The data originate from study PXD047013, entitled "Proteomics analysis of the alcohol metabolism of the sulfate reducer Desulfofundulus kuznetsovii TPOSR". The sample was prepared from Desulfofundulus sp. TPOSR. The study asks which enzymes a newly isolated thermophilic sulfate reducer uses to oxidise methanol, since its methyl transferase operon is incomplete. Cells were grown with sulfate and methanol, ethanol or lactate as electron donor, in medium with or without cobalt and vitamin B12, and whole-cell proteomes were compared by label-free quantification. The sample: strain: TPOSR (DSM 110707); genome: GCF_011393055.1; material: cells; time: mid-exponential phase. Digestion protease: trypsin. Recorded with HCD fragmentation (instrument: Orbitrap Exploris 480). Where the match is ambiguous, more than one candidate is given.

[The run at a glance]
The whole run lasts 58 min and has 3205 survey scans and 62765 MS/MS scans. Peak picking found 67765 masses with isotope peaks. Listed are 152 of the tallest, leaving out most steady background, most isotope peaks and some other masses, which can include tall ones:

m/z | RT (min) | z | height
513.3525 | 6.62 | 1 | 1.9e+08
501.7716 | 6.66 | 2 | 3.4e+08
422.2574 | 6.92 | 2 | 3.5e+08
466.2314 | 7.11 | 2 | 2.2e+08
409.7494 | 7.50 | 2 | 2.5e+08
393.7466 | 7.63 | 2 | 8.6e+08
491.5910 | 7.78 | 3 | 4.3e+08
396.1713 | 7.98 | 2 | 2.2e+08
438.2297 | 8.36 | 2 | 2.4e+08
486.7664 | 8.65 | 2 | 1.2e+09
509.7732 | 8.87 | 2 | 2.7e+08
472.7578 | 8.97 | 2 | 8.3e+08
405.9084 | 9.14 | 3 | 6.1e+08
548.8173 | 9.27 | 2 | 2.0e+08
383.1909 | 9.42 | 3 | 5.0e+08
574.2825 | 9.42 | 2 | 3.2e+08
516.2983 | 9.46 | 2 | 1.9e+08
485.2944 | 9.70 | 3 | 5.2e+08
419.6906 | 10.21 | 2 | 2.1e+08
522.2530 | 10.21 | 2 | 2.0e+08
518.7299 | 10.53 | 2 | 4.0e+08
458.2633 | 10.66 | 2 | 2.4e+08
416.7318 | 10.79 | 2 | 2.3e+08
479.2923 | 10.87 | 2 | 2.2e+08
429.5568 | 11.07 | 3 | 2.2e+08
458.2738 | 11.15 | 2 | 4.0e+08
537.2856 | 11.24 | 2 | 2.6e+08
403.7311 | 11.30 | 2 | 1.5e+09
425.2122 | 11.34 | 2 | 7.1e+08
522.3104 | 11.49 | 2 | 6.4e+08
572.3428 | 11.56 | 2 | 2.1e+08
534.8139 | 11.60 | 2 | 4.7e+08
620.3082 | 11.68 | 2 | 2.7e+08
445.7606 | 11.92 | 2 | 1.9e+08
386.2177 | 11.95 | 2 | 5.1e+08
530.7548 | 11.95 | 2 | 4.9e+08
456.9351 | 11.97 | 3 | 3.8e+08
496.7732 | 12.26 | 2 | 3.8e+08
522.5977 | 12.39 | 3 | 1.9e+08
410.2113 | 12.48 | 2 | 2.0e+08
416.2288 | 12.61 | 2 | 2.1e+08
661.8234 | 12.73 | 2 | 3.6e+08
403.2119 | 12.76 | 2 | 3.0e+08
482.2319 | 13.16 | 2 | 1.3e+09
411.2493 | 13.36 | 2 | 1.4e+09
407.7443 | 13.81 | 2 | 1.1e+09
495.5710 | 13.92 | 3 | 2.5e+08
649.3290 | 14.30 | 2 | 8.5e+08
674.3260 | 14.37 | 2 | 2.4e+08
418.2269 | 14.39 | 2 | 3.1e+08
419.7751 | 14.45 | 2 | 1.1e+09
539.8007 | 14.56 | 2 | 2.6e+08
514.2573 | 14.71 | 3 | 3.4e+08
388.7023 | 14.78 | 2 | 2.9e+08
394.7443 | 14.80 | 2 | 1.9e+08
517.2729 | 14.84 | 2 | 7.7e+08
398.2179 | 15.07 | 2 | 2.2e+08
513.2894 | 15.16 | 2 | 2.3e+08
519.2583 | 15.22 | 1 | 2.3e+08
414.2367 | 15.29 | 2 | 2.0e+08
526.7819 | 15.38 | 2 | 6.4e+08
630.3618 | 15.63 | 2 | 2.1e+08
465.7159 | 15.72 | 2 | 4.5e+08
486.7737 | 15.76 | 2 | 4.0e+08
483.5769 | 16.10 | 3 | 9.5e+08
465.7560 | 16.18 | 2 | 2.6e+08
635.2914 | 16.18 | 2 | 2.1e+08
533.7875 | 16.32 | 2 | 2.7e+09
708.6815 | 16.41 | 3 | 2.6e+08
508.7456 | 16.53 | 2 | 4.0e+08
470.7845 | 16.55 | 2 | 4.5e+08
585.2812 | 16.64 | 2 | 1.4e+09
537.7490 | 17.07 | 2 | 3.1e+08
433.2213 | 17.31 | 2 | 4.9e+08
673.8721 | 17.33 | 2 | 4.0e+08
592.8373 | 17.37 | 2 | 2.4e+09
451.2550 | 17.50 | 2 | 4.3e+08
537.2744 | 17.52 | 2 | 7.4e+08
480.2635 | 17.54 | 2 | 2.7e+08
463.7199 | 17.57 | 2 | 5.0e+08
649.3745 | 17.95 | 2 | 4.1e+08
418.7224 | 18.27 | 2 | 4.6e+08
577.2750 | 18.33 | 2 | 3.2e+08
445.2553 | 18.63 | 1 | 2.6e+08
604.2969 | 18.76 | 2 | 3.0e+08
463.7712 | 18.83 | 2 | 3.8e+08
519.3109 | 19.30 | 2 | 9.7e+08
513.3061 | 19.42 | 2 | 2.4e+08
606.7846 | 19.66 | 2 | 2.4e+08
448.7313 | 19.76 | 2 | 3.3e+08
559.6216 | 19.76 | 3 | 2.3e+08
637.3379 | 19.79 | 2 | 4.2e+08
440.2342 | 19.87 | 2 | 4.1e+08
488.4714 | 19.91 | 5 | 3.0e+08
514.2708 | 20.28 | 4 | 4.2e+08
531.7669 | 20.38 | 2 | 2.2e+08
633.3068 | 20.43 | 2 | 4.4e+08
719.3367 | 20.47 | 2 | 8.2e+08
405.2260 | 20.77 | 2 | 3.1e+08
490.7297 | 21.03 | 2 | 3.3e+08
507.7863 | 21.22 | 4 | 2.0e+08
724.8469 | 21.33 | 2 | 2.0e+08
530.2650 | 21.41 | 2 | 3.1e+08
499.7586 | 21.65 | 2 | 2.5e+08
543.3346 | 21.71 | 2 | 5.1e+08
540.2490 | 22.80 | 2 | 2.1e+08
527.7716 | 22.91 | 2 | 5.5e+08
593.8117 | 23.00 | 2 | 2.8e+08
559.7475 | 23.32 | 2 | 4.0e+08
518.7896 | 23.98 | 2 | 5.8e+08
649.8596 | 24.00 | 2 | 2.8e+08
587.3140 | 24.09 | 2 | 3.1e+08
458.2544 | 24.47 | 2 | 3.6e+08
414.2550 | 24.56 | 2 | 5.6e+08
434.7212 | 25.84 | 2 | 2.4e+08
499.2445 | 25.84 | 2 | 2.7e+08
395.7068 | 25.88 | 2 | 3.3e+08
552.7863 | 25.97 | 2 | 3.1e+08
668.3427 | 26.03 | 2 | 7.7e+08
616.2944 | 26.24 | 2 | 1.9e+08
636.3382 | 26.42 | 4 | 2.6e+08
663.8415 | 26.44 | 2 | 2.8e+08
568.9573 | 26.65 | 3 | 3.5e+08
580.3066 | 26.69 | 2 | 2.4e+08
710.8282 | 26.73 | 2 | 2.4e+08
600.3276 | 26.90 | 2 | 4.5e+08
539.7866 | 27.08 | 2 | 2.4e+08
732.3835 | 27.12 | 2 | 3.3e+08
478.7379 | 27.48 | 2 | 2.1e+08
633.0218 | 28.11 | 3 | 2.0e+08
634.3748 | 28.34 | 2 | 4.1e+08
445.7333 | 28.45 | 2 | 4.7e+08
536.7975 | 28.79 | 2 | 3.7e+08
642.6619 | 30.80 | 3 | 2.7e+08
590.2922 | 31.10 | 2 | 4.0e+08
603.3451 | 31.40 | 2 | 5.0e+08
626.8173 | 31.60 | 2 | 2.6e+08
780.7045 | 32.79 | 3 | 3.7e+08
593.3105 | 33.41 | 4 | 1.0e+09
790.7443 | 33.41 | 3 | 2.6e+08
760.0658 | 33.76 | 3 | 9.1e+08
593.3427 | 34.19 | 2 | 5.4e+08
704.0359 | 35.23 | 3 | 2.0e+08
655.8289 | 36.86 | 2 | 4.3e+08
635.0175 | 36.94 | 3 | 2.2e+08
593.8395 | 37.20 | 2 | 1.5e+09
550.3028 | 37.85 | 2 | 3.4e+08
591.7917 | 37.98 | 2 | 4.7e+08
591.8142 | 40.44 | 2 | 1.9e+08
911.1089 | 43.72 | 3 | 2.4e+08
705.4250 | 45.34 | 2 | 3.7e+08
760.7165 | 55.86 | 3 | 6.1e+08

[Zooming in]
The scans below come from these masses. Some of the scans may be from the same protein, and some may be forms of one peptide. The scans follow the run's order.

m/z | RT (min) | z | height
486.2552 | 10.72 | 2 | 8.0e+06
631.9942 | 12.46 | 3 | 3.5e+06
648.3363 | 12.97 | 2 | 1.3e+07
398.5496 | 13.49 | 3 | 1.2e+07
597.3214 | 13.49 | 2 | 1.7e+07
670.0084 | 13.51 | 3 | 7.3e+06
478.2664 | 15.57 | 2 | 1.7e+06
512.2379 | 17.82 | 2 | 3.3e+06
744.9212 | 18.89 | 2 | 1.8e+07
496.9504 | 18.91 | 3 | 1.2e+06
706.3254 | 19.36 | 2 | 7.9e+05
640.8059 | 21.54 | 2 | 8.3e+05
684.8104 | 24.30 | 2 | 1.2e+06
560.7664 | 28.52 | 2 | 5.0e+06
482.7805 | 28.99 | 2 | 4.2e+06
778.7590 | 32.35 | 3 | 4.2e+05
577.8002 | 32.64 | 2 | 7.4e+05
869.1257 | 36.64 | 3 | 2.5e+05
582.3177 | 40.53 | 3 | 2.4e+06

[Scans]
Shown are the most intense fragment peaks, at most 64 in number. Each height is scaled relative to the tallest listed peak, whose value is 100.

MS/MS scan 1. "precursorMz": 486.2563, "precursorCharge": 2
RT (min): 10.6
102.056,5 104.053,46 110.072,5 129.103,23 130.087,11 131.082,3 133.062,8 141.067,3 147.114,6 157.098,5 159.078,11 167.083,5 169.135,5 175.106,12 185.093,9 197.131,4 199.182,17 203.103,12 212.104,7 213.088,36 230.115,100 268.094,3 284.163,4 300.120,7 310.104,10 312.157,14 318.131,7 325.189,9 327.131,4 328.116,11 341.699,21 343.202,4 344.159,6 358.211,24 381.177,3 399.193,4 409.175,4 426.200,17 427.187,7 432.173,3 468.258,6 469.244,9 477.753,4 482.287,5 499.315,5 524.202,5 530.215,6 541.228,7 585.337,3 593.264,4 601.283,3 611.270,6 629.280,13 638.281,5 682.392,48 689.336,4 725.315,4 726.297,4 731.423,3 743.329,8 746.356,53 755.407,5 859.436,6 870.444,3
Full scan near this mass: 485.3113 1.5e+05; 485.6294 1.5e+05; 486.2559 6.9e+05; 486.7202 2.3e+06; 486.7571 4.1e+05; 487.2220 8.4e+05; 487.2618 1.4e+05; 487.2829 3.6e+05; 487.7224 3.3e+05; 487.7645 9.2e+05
Sequences that fit:
* TGMPVQPNK | 99%
Ion assignments:
* 104.05 = imm. M
* 129.10 = y1-H2O
* 130.09 = y1-NH3
* 131.08 = a2
* 141.07 = b2-H2O
* 147.11 = y1
* 159.08 = b2
* 325.19 = internal-PVQ
* 341.70 = y6++
* 358.21 = y3
* 468.26 = y4-H2O
* 469.24 = y4-NH3
* 585.34 = y5
* 682.39 = y6
* 870.44 = y8

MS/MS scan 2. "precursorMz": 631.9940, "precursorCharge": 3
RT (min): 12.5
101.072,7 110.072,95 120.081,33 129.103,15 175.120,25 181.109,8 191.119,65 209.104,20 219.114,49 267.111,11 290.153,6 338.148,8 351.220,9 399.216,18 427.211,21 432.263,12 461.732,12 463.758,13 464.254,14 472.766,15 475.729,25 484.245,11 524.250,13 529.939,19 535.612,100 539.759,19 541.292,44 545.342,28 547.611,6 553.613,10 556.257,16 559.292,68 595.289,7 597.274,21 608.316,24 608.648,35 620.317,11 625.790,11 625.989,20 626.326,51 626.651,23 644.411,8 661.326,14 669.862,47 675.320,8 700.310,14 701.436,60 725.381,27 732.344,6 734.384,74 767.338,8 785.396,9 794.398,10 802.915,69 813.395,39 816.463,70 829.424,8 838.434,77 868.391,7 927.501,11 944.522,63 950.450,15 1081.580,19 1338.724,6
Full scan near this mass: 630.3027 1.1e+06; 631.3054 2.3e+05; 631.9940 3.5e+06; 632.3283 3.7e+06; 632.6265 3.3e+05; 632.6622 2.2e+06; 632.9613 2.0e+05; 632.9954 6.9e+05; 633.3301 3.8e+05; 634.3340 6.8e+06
Sequences that fit:
* AFAHESGIHQDGVLKER | 99%
Ion assignments:
* 101.07 = imm. Q
* 110.07 = imm. H
* 120.08 = imm. F
* 175.12 = y1
* 181.11 = internal-AH-CO
* 191.12 = a2
* 209.10 = internal-AH
* 219.11 = b2
* 267.11 = internal-HE
* 290.15 = b3
* 338.15 = internal-AHE
* 351.22 = y6++
* 399.22 = a4
* 427.21 = b4
* 432.26 = y3
* 463.76 = y8-H2O++
* 464.25 = y8-NH3++
* 472.77 = y8++
* 475.73 = b9++
* 535.61 = y14+++
* 539.76 = b10++
* 541.29 = y9++
* 545.34 = y4
* 556.26 = b5
* 559.29 = y15+++
* 597.27 = b11++
* 608.32 = y16+++
* 608.65 = y16+++ iso1
* 625.79 = b12++
* 625.99 = p-H2O+++
* 626.33 = p-NH3+++
* 644.41 = y5
* 669.86 = y12++
* 675.32 = b13++
* 700.31 = b7
* 701.44 = y6
* 725.38 = y13-H2O++
* 734.38 = y13++
* 785.40 = a8
* 794.40 = y14-NH3++
* 802.92 = y14++
* 813.40 = b8
* 816.46 = y7
* 829.42 = y15-H2O++
* 838.43 = y15++
* 927.50 = y8-NH3
* 944.52 = y8
* 950.45 = b9
* 1081.58 = y9
* 1338.72 = y12

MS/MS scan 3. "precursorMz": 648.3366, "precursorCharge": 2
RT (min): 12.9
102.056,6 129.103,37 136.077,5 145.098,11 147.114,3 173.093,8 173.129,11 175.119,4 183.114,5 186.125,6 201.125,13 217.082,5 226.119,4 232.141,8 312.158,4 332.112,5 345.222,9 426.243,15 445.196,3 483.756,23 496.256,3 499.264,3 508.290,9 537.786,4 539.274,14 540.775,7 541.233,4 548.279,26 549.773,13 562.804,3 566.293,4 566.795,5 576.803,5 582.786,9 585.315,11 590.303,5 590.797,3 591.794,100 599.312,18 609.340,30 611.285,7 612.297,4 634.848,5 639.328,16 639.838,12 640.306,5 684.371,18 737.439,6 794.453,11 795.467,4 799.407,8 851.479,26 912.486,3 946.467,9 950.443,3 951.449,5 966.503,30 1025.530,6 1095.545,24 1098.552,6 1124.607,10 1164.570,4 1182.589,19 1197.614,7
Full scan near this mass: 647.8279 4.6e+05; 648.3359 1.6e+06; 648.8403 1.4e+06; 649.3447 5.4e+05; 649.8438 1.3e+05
Sequences that fit:
* ISEN[+0.9840]GGKTYLGR | 99%
Ion assignments:
* 102.06 = imm. E
* 136.08 = imm. Y
* 173.13 = a2
* 175.12 = y1
* 183.11 = b2-H2O
* 186.13 = internal-GK
* 201.13 = b2
* 217.08 = internal-SE
* 232.14 = y2
* 312.16 = b3-H2O
* 332.11 = internal-SEN[+0.9840]
* 345.22 = y3
* 426.24 = y8++
* 445.20 = b4
* 483.76 = y9++
* 508.29 = y4
* 539.27 = y10-H2O++
* 541.23 = b6-H2O
* 548.28 = y10++
* 582.79 = y11-H2O++
* 591.79 = y11++
* 609.34 = y5
* 639.33 = p-H2O++
* 737.44 = y6
* 794.45 = y7
* 851.48 = y8
* 951.45 = b9
* 966.50 = y9
* 1095.55 = y10
* 1164.57 = y11-H2O
* 1182.59 = y11

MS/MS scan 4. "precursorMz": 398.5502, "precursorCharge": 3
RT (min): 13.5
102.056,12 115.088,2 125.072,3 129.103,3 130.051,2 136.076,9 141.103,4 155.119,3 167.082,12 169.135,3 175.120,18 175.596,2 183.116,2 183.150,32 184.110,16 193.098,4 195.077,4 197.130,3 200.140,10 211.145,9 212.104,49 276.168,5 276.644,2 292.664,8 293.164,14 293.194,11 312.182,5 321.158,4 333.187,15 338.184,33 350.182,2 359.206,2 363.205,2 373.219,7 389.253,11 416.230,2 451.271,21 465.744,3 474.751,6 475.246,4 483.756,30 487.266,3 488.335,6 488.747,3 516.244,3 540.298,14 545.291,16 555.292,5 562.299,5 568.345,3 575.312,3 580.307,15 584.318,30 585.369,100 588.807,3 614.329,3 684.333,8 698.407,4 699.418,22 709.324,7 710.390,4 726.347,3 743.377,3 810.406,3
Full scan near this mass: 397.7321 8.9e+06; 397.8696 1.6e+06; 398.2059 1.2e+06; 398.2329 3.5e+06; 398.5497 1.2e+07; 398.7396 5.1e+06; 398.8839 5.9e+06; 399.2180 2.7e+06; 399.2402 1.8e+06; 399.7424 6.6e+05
Sequences that fit:
* NIRTEEIYR | 99%
Ion assignments:
* 102.06 = imm. E
* 136.08 = imm. Y
* 175.12 = y1
* 184.11 = b3-NH3++
* 200.14 = a2
* 321.16 = y2-NH3
* 338.18 = y2
* 451.27 = y3
* 474.75 = y7-H2O++
* 475.25 = y7-NH3++
* 483.76 = y7++
* 516.24 = internal-RTEE
* 540.30 = y8++
* 562.30 = y4-H2O
* 580.31 = y4
* 614.33 = b5
* 726.35 = b6-NH3
* 743.38 = b6
* 810.41 = y6

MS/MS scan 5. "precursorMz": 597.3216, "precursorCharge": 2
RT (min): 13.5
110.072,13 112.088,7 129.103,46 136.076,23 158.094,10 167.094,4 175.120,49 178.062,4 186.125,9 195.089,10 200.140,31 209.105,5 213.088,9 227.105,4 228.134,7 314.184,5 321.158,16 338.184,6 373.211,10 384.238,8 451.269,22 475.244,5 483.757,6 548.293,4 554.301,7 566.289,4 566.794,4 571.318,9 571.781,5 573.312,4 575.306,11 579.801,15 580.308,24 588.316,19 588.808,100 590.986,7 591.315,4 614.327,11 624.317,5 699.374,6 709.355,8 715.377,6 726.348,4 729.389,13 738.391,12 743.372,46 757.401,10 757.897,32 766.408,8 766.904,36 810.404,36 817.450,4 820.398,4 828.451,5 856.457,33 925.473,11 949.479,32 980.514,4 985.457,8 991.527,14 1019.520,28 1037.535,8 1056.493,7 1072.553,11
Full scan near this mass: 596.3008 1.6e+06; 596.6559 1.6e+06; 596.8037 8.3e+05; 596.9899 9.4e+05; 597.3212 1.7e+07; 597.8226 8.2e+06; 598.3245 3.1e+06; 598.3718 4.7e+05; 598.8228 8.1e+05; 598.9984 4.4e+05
The same neutral mass as scan 4, in a different charge state and at about the same time. Shared peaks include scan 4's b5, b6, y1, y2, y3, y4, y6 and y7++.
Sequences that fit:
* NIRTEEIYR | 99%
Ion assignments:
* 112.09 = imm. R-NH3
* 136.08 = imm. Y
* 158.09 = y1-NH3
* 175.12 = y1
* 200.14 = a2
* 228.13 = b2
* 321.16 = y2-NH3
* 338.18 = y2
* 384.24 = b3
* 451.27 = y3
* 475.24 = y7-NH3++
* 483.76 = y7++
* 580.31 = y4
* 588.32 = p-H2O++
* 588.81 = p-NH3++
* 614.33 = b5
* 709.36 = y5
* 715.38 = a6
* 726.35 = b6-NH3
* 743.37 = b6
* 810.40 = y6
* 856.46 = b7
* 949.48 = y7-NH3
* 991.53 = a8
* 1019.52 = b8

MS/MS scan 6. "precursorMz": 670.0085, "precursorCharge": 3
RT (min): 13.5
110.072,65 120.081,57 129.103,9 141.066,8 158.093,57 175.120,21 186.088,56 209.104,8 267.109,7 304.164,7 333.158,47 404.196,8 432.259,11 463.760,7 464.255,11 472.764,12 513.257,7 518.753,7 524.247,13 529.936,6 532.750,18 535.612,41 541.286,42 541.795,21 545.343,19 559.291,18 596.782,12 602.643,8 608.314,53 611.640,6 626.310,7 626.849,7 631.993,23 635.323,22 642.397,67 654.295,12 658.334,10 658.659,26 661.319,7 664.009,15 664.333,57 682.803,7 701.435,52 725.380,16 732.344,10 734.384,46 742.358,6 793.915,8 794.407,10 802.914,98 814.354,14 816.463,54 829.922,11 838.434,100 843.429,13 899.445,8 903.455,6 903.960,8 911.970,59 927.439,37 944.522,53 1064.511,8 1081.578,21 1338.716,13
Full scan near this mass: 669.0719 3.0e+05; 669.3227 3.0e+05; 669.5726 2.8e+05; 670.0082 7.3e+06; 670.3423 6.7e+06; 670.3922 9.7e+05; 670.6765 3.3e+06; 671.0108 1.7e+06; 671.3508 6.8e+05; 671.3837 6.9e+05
Compared with scan 2, the neutral mass is about 114.04 Da heavier. Recurring here: that scan's y8++, y9, y12, y13++, y14++, y15++, y15+++ and y16+++. Moved by the same mass, divided by the ion's charge: that scan's b2 to 333.16 (b3 here), b3 to 404.20 (b4 here), b7 to 814.35 (b8 here), b8 to 927.44 (b9 here), b9++ to 532.75 (b10++ here).
Sequences that fit:
* NAFAHESGIHQDGVLKER | 99%
Ion assignments:
* 110.07 = imm. H
* 120.08 = imm. F
* 158.09 = a2
* 175.12 = y1
* 186.09 = b2
* 209.10 = internal-AH
* 267.11 = internal-HE
* 304.16 = y2
* 333.16 = b3
* 404.20 = b4
* 432.26 = y3
* 463.76 = y8-H2O++
* 464.26 = y8-NH3++
* 472.76 = y8++
* 532.75 = b10++
* 545.34 = y4
* 559.29 = y15+++
* 596.78 = b11++
* 608.31 = y16+++
* 631.99 = y17+++
* 654.30 = b12++
* 664.01 = p-H2O+++
* 664.33 = p-NH3+++
* 682.80 = b13++
* 701.44 = y6
* 725.38 = y13-H2O++
* 732.34 = b14++
* 734.38 = y13++
* 793.92 = y14-H2O++
* 794.41 = y14-NH3++
* 802.91 = y14++
* 814.35 = b8
* 816.46 = y7
* 829.92 = y15-NH3++
* 838.43 = y15++
* 899.45 = a9
* 903.46 = y16-NH3++
* 903.96 = y16-NH3++ iso1
* 911.97 = y16++
* 927.44 = b9
* 944.52 = y8
* 1081.58 = y9
* 1338.72 = y12

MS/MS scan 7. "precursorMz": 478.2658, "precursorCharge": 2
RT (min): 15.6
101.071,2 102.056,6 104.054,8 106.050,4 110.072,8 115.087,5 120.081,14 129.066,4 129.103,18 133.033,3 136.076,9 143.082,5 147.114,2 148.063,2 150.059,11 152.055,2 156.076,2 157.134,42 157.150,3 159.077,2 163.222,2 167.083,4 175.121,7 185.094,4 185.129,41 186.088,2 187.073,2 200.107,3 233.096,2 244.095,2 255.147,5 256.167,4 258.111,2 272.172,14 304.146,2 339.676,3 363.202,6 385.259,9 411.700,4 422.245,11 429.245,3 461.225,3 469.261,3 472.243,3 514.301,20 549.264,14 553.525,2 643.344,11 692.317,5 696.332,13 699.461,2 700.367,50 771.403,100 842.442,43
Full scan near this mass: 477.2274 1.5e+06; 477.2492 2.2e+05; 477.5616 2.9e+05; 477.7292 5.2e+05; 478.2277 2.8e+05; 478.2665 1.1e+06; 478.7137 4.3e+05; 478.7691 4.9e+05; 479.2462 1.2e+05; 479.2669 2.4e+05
Sequences that fit:
* LAAGEELPR | 99%
Ion assignments:
* 101.07 = internal-AG-CO
* 102.06 = imm. E
* 115.09 = internal-AA-CO
* 129.07 = internal-AG
* 143.08 = internal-AA
* 157.13 = a2
* 159.08 = internal-GE-CO
* 175.12 = y1
* 185.13 = b2
* 187.07 = internal-GE
* 255.15 = y2-NH3
* 256.17 = b3
* 258.11 = internal-AGE
* 272.17 = y2
* 385.26 = y3
* 469.26 = p-H2O++
* 514.30 = y4
* 643.34 = y5
* 700.37 = y6
* 771.40 = y7
* 842.44 = y8

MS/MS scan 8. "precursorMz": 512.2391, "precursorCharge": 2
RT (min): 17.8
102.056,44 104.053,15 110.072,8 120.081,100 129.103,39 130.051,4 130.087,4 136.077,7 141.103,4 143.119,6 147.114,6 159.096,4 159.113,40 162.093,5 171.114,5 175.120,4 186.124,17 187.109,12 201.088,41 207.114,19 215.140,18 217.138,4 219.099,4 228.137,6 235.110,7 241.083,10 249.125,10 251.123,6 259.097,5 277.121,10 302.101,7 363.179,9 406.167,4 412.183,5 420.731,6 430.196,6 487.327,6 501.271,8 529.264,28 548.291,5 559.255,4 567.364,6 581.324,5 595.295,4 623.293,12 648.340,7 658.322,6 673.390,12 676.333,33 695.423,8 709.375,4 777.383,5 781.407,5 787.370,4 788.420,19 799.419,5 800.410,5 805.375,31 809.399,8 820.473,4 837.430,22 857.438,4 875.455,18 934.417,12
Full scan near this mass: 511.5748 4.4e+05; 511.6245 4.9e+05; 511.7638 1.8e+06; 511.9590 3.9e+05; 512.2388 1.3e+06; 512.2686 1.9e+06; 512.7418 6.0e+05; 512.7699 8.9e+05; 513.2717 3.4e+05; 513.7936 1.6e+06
Sequences that fit:
* KGDEVFEEA | 99%
Ion assignments:
* 102.06 = imm. E
* 120.08 = imm. F
* 186.12 = b2
* 201.09 = y2-H2O
* 219.10 = y2
* 302.10 = internal-GDE
* 412.18 = b4-H2O
* 430.20 = b4
* 501.27 = a5
* 529.26 = b5
* 648.34 = a6
* 658.32 = b6-H2O
* 676.33 = b6
* 777.38 = a7
* 787.37 = b7-H2O
* 805.38 = b7
* 934.42 = b8

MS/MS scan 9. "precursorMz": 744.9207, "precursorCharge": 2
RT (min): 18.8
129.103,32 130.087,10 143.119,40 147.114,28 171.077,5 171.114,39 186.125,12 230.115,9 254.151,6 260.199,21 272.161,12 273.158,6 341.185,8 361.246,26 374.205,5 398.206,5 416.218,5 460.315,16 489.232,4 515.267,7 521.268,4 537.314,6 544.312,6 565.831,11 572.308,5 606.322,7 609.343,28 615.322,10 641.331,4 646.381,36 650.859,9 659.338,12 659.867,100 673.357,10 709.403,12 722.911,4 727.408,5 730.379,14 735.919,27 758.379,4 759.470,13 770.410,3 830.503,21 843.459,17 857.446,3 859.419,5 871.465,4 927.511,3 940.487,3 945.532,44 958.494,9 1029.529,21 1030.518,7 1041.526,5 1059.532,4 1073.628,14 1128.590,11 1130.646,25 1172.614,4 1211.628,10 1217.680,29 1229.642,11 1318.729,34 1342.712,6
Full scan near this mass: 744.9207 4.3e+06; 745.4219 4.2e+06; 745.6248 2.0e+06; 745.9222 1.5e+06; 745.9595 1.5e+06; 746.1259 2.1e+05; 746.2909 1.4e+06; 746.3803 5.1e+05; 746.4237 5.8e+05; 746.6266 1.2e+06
Sequences that fit:
* AVTSGKDAIGEVTLK | 99%
Ion assignments:
* 129.10 = y1-H2O
* 130.09 = y1-NH3
* 143.12 = a2
* 147.11 = y1
* 171.11 = b2
* 186.13 = internal-GK
* 254.15 = b3-H2O
* 260.20 = y2
* 272.16 = b3
* 273.16 = internal-SGK
* 341.19 = b4-H2O
* 361.25 = y3
* 374.21 = internal-TSGK
* 398.21 = b5-H2O
* 416.22 = b5
* 460.32 = y4
* 515.27 = b11++
* 537.31 = y10++
* 544.31 = b6
* 565.83 = y11++
* 606.32 = b13-H2O++
* 609.34 = y12++
* 615.32 = b13++
* 641.33 = b7-H2O
* 646.38 = y6
* 650.86 = y13-H2O++
* 659.34 = b7
* 659.87 = y13++
* 709.40 = y14++
* 730.38 = b8
* 735.92 = p-H2O++
* 759.47 = y7
* 830.50 = y8
* 843.46 = b9
* 927.51 = y9-H2O
* 945.53 = y9
* 1029.53 = b11
* 1073.63 = y10
* 1128.59 = b12
* 1130.65 = y11
* 1211.63 = b13-H2O
* 1217.68 = y12
* 1229.64 = b13
* 1318.73 = y13

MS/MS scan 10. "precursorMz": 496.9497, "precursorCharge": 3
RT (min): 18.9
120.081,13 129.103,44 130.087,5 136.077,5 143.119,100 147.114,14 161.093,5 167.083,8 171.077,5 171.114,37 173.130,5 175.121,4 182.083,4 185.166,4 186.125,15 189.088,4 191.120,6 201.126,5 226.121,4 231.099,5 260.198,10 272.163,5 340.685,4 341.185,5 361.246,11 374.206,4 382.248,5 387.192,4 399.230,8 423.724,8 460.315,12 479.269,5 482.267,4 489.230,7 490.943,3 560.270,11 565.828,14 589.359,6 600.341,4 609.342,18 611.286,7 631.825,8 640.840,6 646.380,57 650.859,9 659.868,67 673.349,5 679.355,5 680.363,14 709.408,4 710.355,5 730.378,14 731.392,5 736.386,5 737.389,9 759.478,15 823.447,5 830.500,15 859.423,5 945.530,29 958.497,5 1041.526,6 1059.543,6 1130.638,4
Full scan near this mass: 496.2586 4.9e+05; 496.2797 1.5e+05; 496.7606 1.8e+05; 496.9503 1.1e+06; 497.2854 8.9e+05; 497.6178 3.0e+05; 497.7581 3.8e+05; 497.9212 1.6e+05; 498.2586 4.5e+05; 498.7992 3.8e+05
Same neutral mass as scan 9, at another charge and at about the same time. Recurring here: that scan's y6, y8, y9, y11, y11++, y12++, y13++ and y14++.
Sequences that fit:
* AVTSGKDAIGEVTLK | 99%
Ion assignments:
* 129.10 = y1-H2O
* 130.09 = y1-NH3
* 143.12 = a2
* 147.11 = y1
* 161.09 = internal-TS-CO
* 171.08 = internal-TS-H2O
* 171.11 = b2
* 173.13 = internal-VT-CO
* 186.13 = internal-GK
* 189.09 = internal-TS
* 201.13 = internal-VT
* 260.20 = y2
* 272.16 = b3
* 341.19 = b4-H2O
* 361.25 = y3
* 374.21 = internal-TSGK
* 387.19 = internal-GEVT
* 460.32 = y4
* 490.94 = p-H2O+++
* 565.83 = y11++
* 589.36 = y5
* 600.34 = y12-H2O++
* 609.34 = y12++
* 646.38 = y6
* 650.86 = y13-H2O++
* 659.87 = y13++
* 709.41 = y14++
* 730.38 = b8
* 830.50 = y8
* 945.53 = y9
* 1130.64 = y11

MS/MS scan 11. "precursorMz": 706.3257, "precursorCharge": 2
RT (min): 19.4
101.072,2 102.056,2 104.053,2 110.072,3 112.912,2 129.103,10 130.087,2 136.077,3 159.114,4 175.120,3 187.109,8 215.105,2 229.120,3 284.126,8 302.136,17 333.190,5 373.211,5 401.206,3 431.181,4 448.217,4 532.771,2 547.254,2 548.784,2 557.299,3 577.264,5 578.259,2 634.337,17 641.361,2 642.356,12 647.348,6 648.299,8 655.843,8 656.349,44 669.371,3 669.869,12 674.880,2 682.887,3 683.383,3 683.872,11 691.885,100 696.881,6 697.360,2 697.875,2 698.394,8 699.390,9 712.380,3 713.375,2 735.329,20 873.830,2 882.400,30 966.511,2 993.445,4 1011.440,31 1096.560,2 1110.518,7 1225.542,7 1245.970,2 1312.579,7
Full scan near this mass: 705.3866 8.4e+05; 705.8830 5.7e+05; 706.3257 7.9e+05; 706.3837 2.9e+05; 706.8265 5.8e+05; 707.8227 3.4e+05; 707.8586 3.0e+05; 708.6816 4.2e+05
Sequences that fit:
* VSDVEFSAEDASR | 99%
Ion assignments:
* 102.06 = imm. E
* 159.11 = a2
* 175.12 = y1
* 187.11 = b2
* 284.13 = b3-H2O
* 302.14 = b3
* 333.19 = y3
* 373.21 = a4
* 401.21 = b4
* 431.18 = internal-SDVE
* 448.22 = y4
* 577.26 = y5
* 648.30 = y6
* 735.33 = y7
* 882.40 = y8
* 1011.44 = y9
* 1110.52 = y10
* 1225.54 = y11
* 1312.58 = y12

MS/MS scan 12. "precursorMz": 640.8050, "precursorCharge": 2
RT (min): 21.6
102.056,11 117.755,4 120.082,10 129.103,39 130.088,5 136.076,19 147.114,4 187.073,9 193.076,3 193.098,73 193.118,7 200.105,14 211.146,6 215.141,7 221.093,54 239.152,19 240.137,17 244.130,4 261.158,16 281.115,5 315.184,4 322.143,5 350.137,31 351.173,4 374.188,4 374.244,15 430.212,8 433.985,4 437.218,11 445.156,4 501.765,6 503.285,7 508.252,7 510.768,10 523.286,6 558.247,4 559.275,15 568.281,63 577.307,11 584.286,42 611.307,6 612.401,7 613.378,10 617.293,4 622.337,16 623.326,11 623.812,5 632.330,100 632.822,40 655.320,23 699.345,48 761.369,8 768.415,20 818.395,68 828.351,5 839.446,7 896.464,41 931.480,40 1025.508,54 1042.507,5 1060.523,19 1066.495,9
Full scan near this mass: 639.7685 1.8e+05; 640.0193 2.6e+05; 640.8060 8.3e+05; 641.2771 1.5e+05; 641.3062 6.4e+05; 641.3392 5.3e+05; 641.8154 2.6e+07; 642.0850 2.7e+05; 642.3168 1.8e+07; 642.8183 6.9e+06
Sequences that fit:
* GYELGEEELNK | 99%
Ion assignments:
* 102.06 = imm. E
* 129.10 = y1-H2O
* 130.09 = y1-NH3
* 136.08 = imm. Y
* 147.11 = y1
* 187.07 = internal-GE
* 193.10 = a2
* 221.09 = b2
* 244.13 = y2-NH3
* 261.16 = y2
* 322.14 = a3
* 350.14 = b3
* 374.24 = y3
* 445.16 = internal-GEEE
* 503.29 = y4
* 632.33 = y5
* 761.37 = y6
* 818.40 = y7
* 931.48 = y8
* 1042.51 = y9-H2O
* 1060.52 = y9

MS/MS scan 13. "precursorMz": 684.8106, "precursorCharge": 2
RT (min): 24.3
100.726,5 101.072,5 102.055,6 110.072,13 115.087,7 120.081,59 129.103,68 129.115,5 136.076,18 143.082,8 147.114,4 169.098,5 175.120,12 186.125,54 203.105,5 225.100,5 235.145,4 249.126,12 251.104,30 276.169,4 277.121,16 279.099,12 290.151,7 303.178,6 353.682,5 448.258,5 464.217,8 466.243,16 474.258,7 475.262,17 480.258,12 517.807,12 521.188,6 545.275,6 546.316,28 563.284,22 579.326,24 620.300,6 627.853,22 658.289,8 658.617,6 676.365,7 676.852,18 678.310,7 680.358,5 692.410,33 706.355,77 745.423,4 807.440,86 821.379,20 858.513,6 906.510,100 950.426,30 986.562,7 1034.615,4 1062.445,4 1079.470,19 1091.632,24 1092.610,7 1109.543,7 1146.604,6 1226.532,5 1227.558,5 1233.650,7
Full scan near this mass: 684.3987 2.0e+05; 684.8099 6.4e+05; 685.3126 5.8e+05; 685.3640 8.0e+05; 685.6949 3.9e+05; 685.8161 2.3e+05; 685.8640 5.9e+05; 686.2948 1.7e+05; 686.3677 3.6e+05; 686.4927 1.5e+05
Sequences that fit:
* AAFEEDPEGFTR | 99%
Ion assignments:
* 102.06 = imm. E
* 115.09 = a2
* 120.08 = imm. F
* 129.12 = imm. R
* 143.08 = b2
* 175.12 = y1
* 276.17 = y2
* 290.15 = b3
* 353.68 = y6++
* 480.26 = y4
* 521.19 = internal-FEED
* 706.36 = y6
* 821.38 = y7
* 950.43 = y8
* 1062.45 = y9-NH3
* 1079.47 = y9
* 1226.53 = y10

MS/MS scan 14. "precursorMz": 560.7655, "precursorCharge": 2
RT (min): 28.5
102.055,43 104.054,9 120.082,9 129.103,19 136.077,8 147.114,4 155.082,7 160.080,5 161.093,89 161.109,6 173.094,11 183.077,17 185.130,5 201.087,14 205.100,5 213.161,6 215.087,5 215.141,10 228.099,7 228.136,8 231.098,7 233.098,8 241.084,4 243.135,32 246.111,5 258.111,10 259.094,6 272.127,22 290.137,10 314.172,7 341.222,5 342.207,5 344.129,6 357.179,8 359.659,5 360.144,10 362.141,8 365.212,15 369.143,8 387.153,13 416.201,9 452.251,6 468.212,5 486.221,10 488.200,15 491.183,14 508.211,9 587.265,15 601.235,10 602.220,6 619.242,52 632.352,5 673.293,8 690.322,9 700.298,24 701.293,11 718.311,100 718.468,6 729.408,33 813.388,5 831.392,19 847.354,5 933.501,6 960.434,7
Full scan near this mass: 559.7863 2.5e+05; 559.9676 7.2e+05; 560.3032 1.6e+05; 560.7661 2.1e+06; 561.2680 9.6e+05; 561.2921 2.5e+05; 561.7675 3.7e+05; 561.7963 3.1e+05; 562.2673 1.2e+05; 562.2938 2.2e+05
Sequences that fit:
* MTEEQVIEAA | 99%
Ion assignments:
* 102.06 = imm. E
* 104.05 = imm. M
* 161.09 = y2
* 173.09 = internal-EA-CO
* 183.08 = internal-EA-H2O
* 201.09 = internal-EA
* 205.10 = a2
* 213.16 = internal-VI
* 215.09 = b2-H2O
* 215.14 = internal-IE-CO
* 228.14 = internal-QV
* 231.10 = internal-TE
* 233.10 = b2
* 241.08 = internal-EE-H2O
* 243.14 = internal-IE
* 258.11 = internal-EQ
* 259.09 = internal-EE
* 272.13 = y3-H2O
* 290.14 = y3
* 314.17 = internal-IEA
* 341.22 = internal-QVI
* 344.13 = b3-H2O
* 357.18 = internal-EQV
* 360.14 = internal-TEE
* 362.14 = b3
* 369.14 = internal-EEQ-H2O
* 387.15 = internal-EEQ
* 486.22 = internal-EEQV
* 488.20 = internal-TEEQ
* 491.18 = b4
* 601.24 = b5-H2O
* 602.22 = b5-NH3
* 619.24 = b5
* 700.30 = b6-H2O
* 701.29 = b6-NH3
* 718.31 = b6
* 813.39 = b7-H2O
* 831.39 = b7
* 960.43 = b8

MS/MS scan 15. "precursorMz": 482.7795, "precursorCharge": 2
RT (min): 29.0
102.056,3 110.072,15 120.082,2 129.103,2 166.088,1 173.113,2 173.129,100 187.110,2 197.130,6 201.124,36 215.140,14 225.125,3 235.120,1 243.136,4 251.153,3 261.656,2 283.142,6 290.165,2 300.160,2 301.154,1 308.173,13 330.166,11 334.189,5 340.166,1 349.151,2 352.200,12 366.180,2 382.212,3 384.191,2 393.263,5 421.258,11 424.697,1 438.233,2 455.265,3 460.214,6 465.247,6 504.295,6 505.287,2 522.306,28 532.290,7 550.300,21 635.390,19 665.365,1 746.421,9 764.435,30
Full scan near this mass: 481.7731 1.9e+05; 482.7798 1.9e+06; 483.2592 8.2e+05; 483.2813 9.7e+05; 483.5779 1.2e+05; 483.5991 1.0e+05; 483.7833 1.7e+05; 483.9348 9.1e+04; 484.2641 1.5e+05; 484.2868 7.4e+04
Sequences that fit:
* SLELGLHPV | 99%
Ion assignments:
* 102.06 = imm. E
* 110.07 = imm. H
* 173.13 = a2
* 197.13 = y2-H2O
* 201.12 = b2
* 215.14 = y2
* 225.13 = internal-LE-H2O
* 235.12 = internal-HP
* 243.14 = internal-LE
* 251.15 = internal-LH
* 261.66 = y5++
* 308.17 = internal-GLH
* 330.17 = b3
* 334.19 = y3-H2O
* 352.20 = y3
* 421.26 = internal-LGLH
* 522.31 = y5
* 635.39 = y6
* 746.42 = y7-H2O
* 764.44 = y7

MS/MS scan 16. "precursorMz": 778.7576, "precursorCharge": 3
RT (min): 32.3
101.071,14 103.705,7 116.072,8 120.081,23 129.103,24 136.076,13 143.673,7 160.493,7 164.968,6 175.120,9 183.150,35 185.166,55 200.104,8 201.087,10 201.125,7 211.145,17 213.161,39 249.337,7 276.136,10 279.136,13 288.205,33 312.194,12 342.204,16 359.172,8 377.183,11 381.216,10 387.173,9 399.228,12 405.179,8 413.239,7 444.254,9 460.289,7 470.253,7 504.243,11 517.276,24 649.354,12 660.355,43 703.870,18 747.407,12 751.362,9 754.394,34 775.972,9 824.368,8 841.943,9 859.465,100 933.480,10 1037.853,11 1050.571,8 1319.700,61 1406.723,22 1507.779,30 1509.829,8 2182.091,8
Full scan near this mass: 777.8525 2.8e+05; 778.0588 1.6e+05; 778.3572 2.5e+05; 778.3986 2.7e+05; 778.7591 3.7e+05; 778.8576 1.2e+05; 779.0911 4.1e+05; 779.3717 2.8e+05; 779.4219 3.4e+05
Sequences that fit:
* VIEAGFPITSPGDYEAVKTIAR | 90%
Ion assignments:
* 120.08 = imm. F
* 136.08 = imm. Y
* 175.12 = y1
* 183.15 = internal-PI-CO
* 185.17 = a2
* 201.09 = internal-EA
* 211.15 = internal-PI
* 213.16 = b2
* 276.14 = internal-AGF
* 312.19 = internal-PIT
* 342.20 = b3
* 399.23 = internal-PITS
* 405.18 = internal-EAGF
* 413.24 = b4
* 460.29 = y4
* 660.36 = y12++
* 703.87 = y13++
* 754.39 = y14++
* 859.47 = y16++
* 1319.70 = y12
* 1406.72 = y13
* 1507.78 = y14

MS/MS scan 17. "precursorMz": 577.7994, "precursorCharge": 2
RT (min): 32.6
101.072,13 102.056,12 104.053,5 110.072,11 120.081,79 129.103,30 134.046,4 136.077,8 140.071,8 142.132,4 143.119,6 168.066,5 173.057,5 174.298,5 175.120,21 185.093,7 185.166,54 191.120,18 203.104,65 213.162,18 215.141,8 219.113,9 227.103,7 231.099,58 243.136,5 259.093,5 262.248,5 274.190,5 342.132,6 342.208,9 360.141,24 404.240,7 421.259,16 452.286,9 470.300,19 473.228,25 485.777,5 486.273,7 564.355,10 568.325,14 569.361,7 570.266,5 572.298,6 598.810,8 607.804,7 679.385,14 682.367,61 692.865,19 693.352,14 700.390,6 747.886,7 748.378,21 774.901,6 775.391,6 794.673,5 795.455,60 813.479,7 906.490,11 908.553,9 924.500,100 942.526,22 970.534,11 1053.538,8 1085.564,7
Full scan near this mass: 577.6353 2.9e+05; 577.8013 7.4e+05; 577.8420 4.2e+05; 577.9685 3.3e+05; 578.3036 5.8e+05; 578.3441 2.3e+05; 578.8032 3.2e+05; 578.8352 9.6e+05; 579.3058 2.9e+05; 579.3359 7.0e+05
Sequences that fit:
* TEEIYRTSR | 98%
Ion assignments:
* 102.06 = imm. E
* 136.08 = imm. Y
* 175.12 = y1
* 203.10 = a2
* 215.14 = internal-EI-CO
* 231.10 = b2
* 243.14 = internal-EI
* 259.09 = internal-EE
* 342.13 = b3-H2O
* 360.14 = b3
* 473.23 = b4
* 682.37 = y5
* 795.46 = y6
* 906.49 = y7-H2O
* 924.50 = y7
* 1053.54 = y8

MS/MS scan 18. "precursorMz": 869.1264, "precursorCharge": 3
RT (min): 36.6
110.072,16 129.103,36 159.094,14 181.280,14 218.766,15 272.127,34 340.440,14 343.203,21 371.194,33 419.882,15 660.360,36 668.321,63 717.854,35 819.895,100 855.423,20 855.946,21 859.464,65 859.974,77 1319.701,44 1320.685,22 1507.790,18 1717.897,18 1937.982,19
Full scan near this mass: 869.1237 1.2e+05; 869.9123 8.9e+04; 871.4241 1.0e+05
Against scan 16, this peptide measures about 271.11 Da heavier. Shared peaks include scan 16's y12, y12++, y14 and y16++.
Sequences that fit:
* GVDVIEAGFPITSPGDYEAVKTIAR | 60%
Ion assignments:
* 129.10 = a2
* 272.13 = b3
* 371.19 = b4
* 660.36 = y12++
* 859.46 = y16++
* 1319.70 = y12
* 1507.79 = y14
* 1717.90 = y16

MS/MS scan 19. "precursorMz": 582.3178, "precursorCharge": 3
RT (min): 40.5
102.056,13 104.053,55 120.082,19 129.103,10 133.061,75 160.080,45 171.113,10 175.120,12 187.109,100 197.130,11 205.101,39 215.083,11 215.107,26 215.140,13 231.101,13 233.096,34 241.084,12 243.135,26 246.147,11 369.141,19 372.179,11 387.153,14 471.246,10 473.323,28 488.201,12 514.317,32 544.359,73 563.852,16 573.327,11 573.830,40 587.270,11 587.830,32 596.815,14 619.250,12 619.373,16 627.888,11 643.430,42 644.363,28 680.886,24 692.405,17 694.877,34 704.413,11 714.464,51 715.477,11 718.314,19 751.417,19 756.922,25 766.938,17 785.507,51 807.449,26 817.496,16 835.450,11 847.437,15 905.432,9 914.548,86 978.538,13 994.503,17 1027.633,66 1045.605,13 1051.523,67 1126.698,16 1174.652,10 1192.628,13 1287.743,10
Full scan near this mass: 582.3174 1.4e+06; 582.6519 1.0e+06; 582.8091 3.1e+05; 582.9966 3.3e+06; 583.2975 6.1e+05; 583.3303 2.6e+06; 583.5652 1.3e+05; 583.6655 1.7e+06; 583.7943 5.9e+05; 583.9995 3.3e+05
Against scan 14, this peptide measures about 624.42 Da heavier. Shared peaks include that scan's b2, b5 and b6. Shifted by that mass: that scan's y2 to 785.51 (y8 here), y3 to 914.55 (y9 here).
Sequences that fit:
* MTEEQVIEAAVAAVKR | 99%
Ion assignments:
* 102.06 = imm. E
* 104.05 = imm. M
* 171.11 = internal-AV
* 175.12 = y1
* 205.10 = a2
* 215.08 = b2-H2O
* 215.14 = internal-IE-CO
* 231.10 = internal-TE
* 233.10 = b2
* 243.14 = internal-IE
* 369.14 = internal-EEQ-H2O
* 387.15 = internal-EEQ
* 473.32 = y4
* 488.20 = internal-TEEQ
* 514.32 = y10++
* 544.36 = y5
* 563.85 = y11++
* 619.25 = b5
* 619.37 = y12-NH3++
* 627.89 = y12++
* 643.43 = y6
* 692.41 = y13++
* 714.46 = y7
* 718.31 = b6
* 756.92 = y14++
* 785.51 = y8
* 807.45 = y15++
* 914.55 = y9
* 1027.63 = y10
* 1126.70 = y11

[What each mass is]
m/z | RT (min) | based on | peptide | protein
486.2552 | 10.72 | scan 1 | TGMPVQPNK | leuA
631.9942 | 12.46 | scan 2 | AFAHESGIHQDGVLKER | leuA
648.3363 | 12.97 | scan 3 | ISEN[+0.9840]GGKTYLGR | leuA
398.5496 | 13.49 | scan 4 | NIRTEEIYR | leuA
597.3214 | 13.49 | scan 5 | NIRTEEIYR | leuA
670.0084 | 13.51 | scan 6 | NAFAHESGIHQDGVLKER | leuA
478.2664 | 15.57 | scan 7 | LAAGEELPR | Mg-protoporphyrin IX chelatase (A0A1M6EGB9)
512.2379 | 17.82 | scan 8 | KGDEVFEEA | leuA
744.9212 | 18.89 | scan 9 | AVTSGKDAIGEVTLK | leuA
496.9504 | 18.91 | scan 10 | AVTSGKDAIGEVTLK | leuA
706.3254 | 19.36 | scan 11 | VSDVEFSAEDASR | leuA
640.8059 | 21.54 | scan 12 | GYELGEEELNK | leuA
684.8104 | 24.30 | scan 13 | AAFEEDPEGFTR | Mg-protoporphyrin IX chelatase (A0A1M6EGB9)
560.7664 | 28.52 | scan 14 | MTEEQVIEAA | leuA
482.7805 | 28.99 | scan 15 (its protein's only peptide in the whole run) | SLELGLHPV | moaA (rests on one peptide)
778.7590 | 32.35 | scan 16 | VIEAGFPITSPGDYEAVKTIAR | leuA
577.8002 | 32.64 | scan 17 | TEEIYRTSR | leuA
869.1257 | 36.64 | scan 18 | GVDVIEAGFPITSPGDYEAVKTIAR (uncertain) | leuA, if the peptide is right
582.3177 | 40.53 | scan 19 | MTEEQVIEAAVAAVKR | leuA

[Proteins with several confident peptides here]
- Scans 1, 2, 3, 4, 5, 6, 8, 9, 10, 11, 12, 14, 16, 17 and 19: 13 peptides of 2-isopropylmalate synthase (leuA, A0A1M6E579, Desulfofundulus thermosubterraneus). These scans cover residues 42-63, 113-128, 133-145, 260-271, 277-285, 291-308, 345-355, 413-421 and 452-478 of its 514 residues. Scan 18 may belong here too.
- Scans 7 and 13: 2 peptides of Mg-protoporphyrin IX chelatase (SAMN02745219_01188, A0A1M6EGB9, Desulfofundulus thermosubterraneus). These scans cover residues 82-90 and 223-234 of its 355 residues.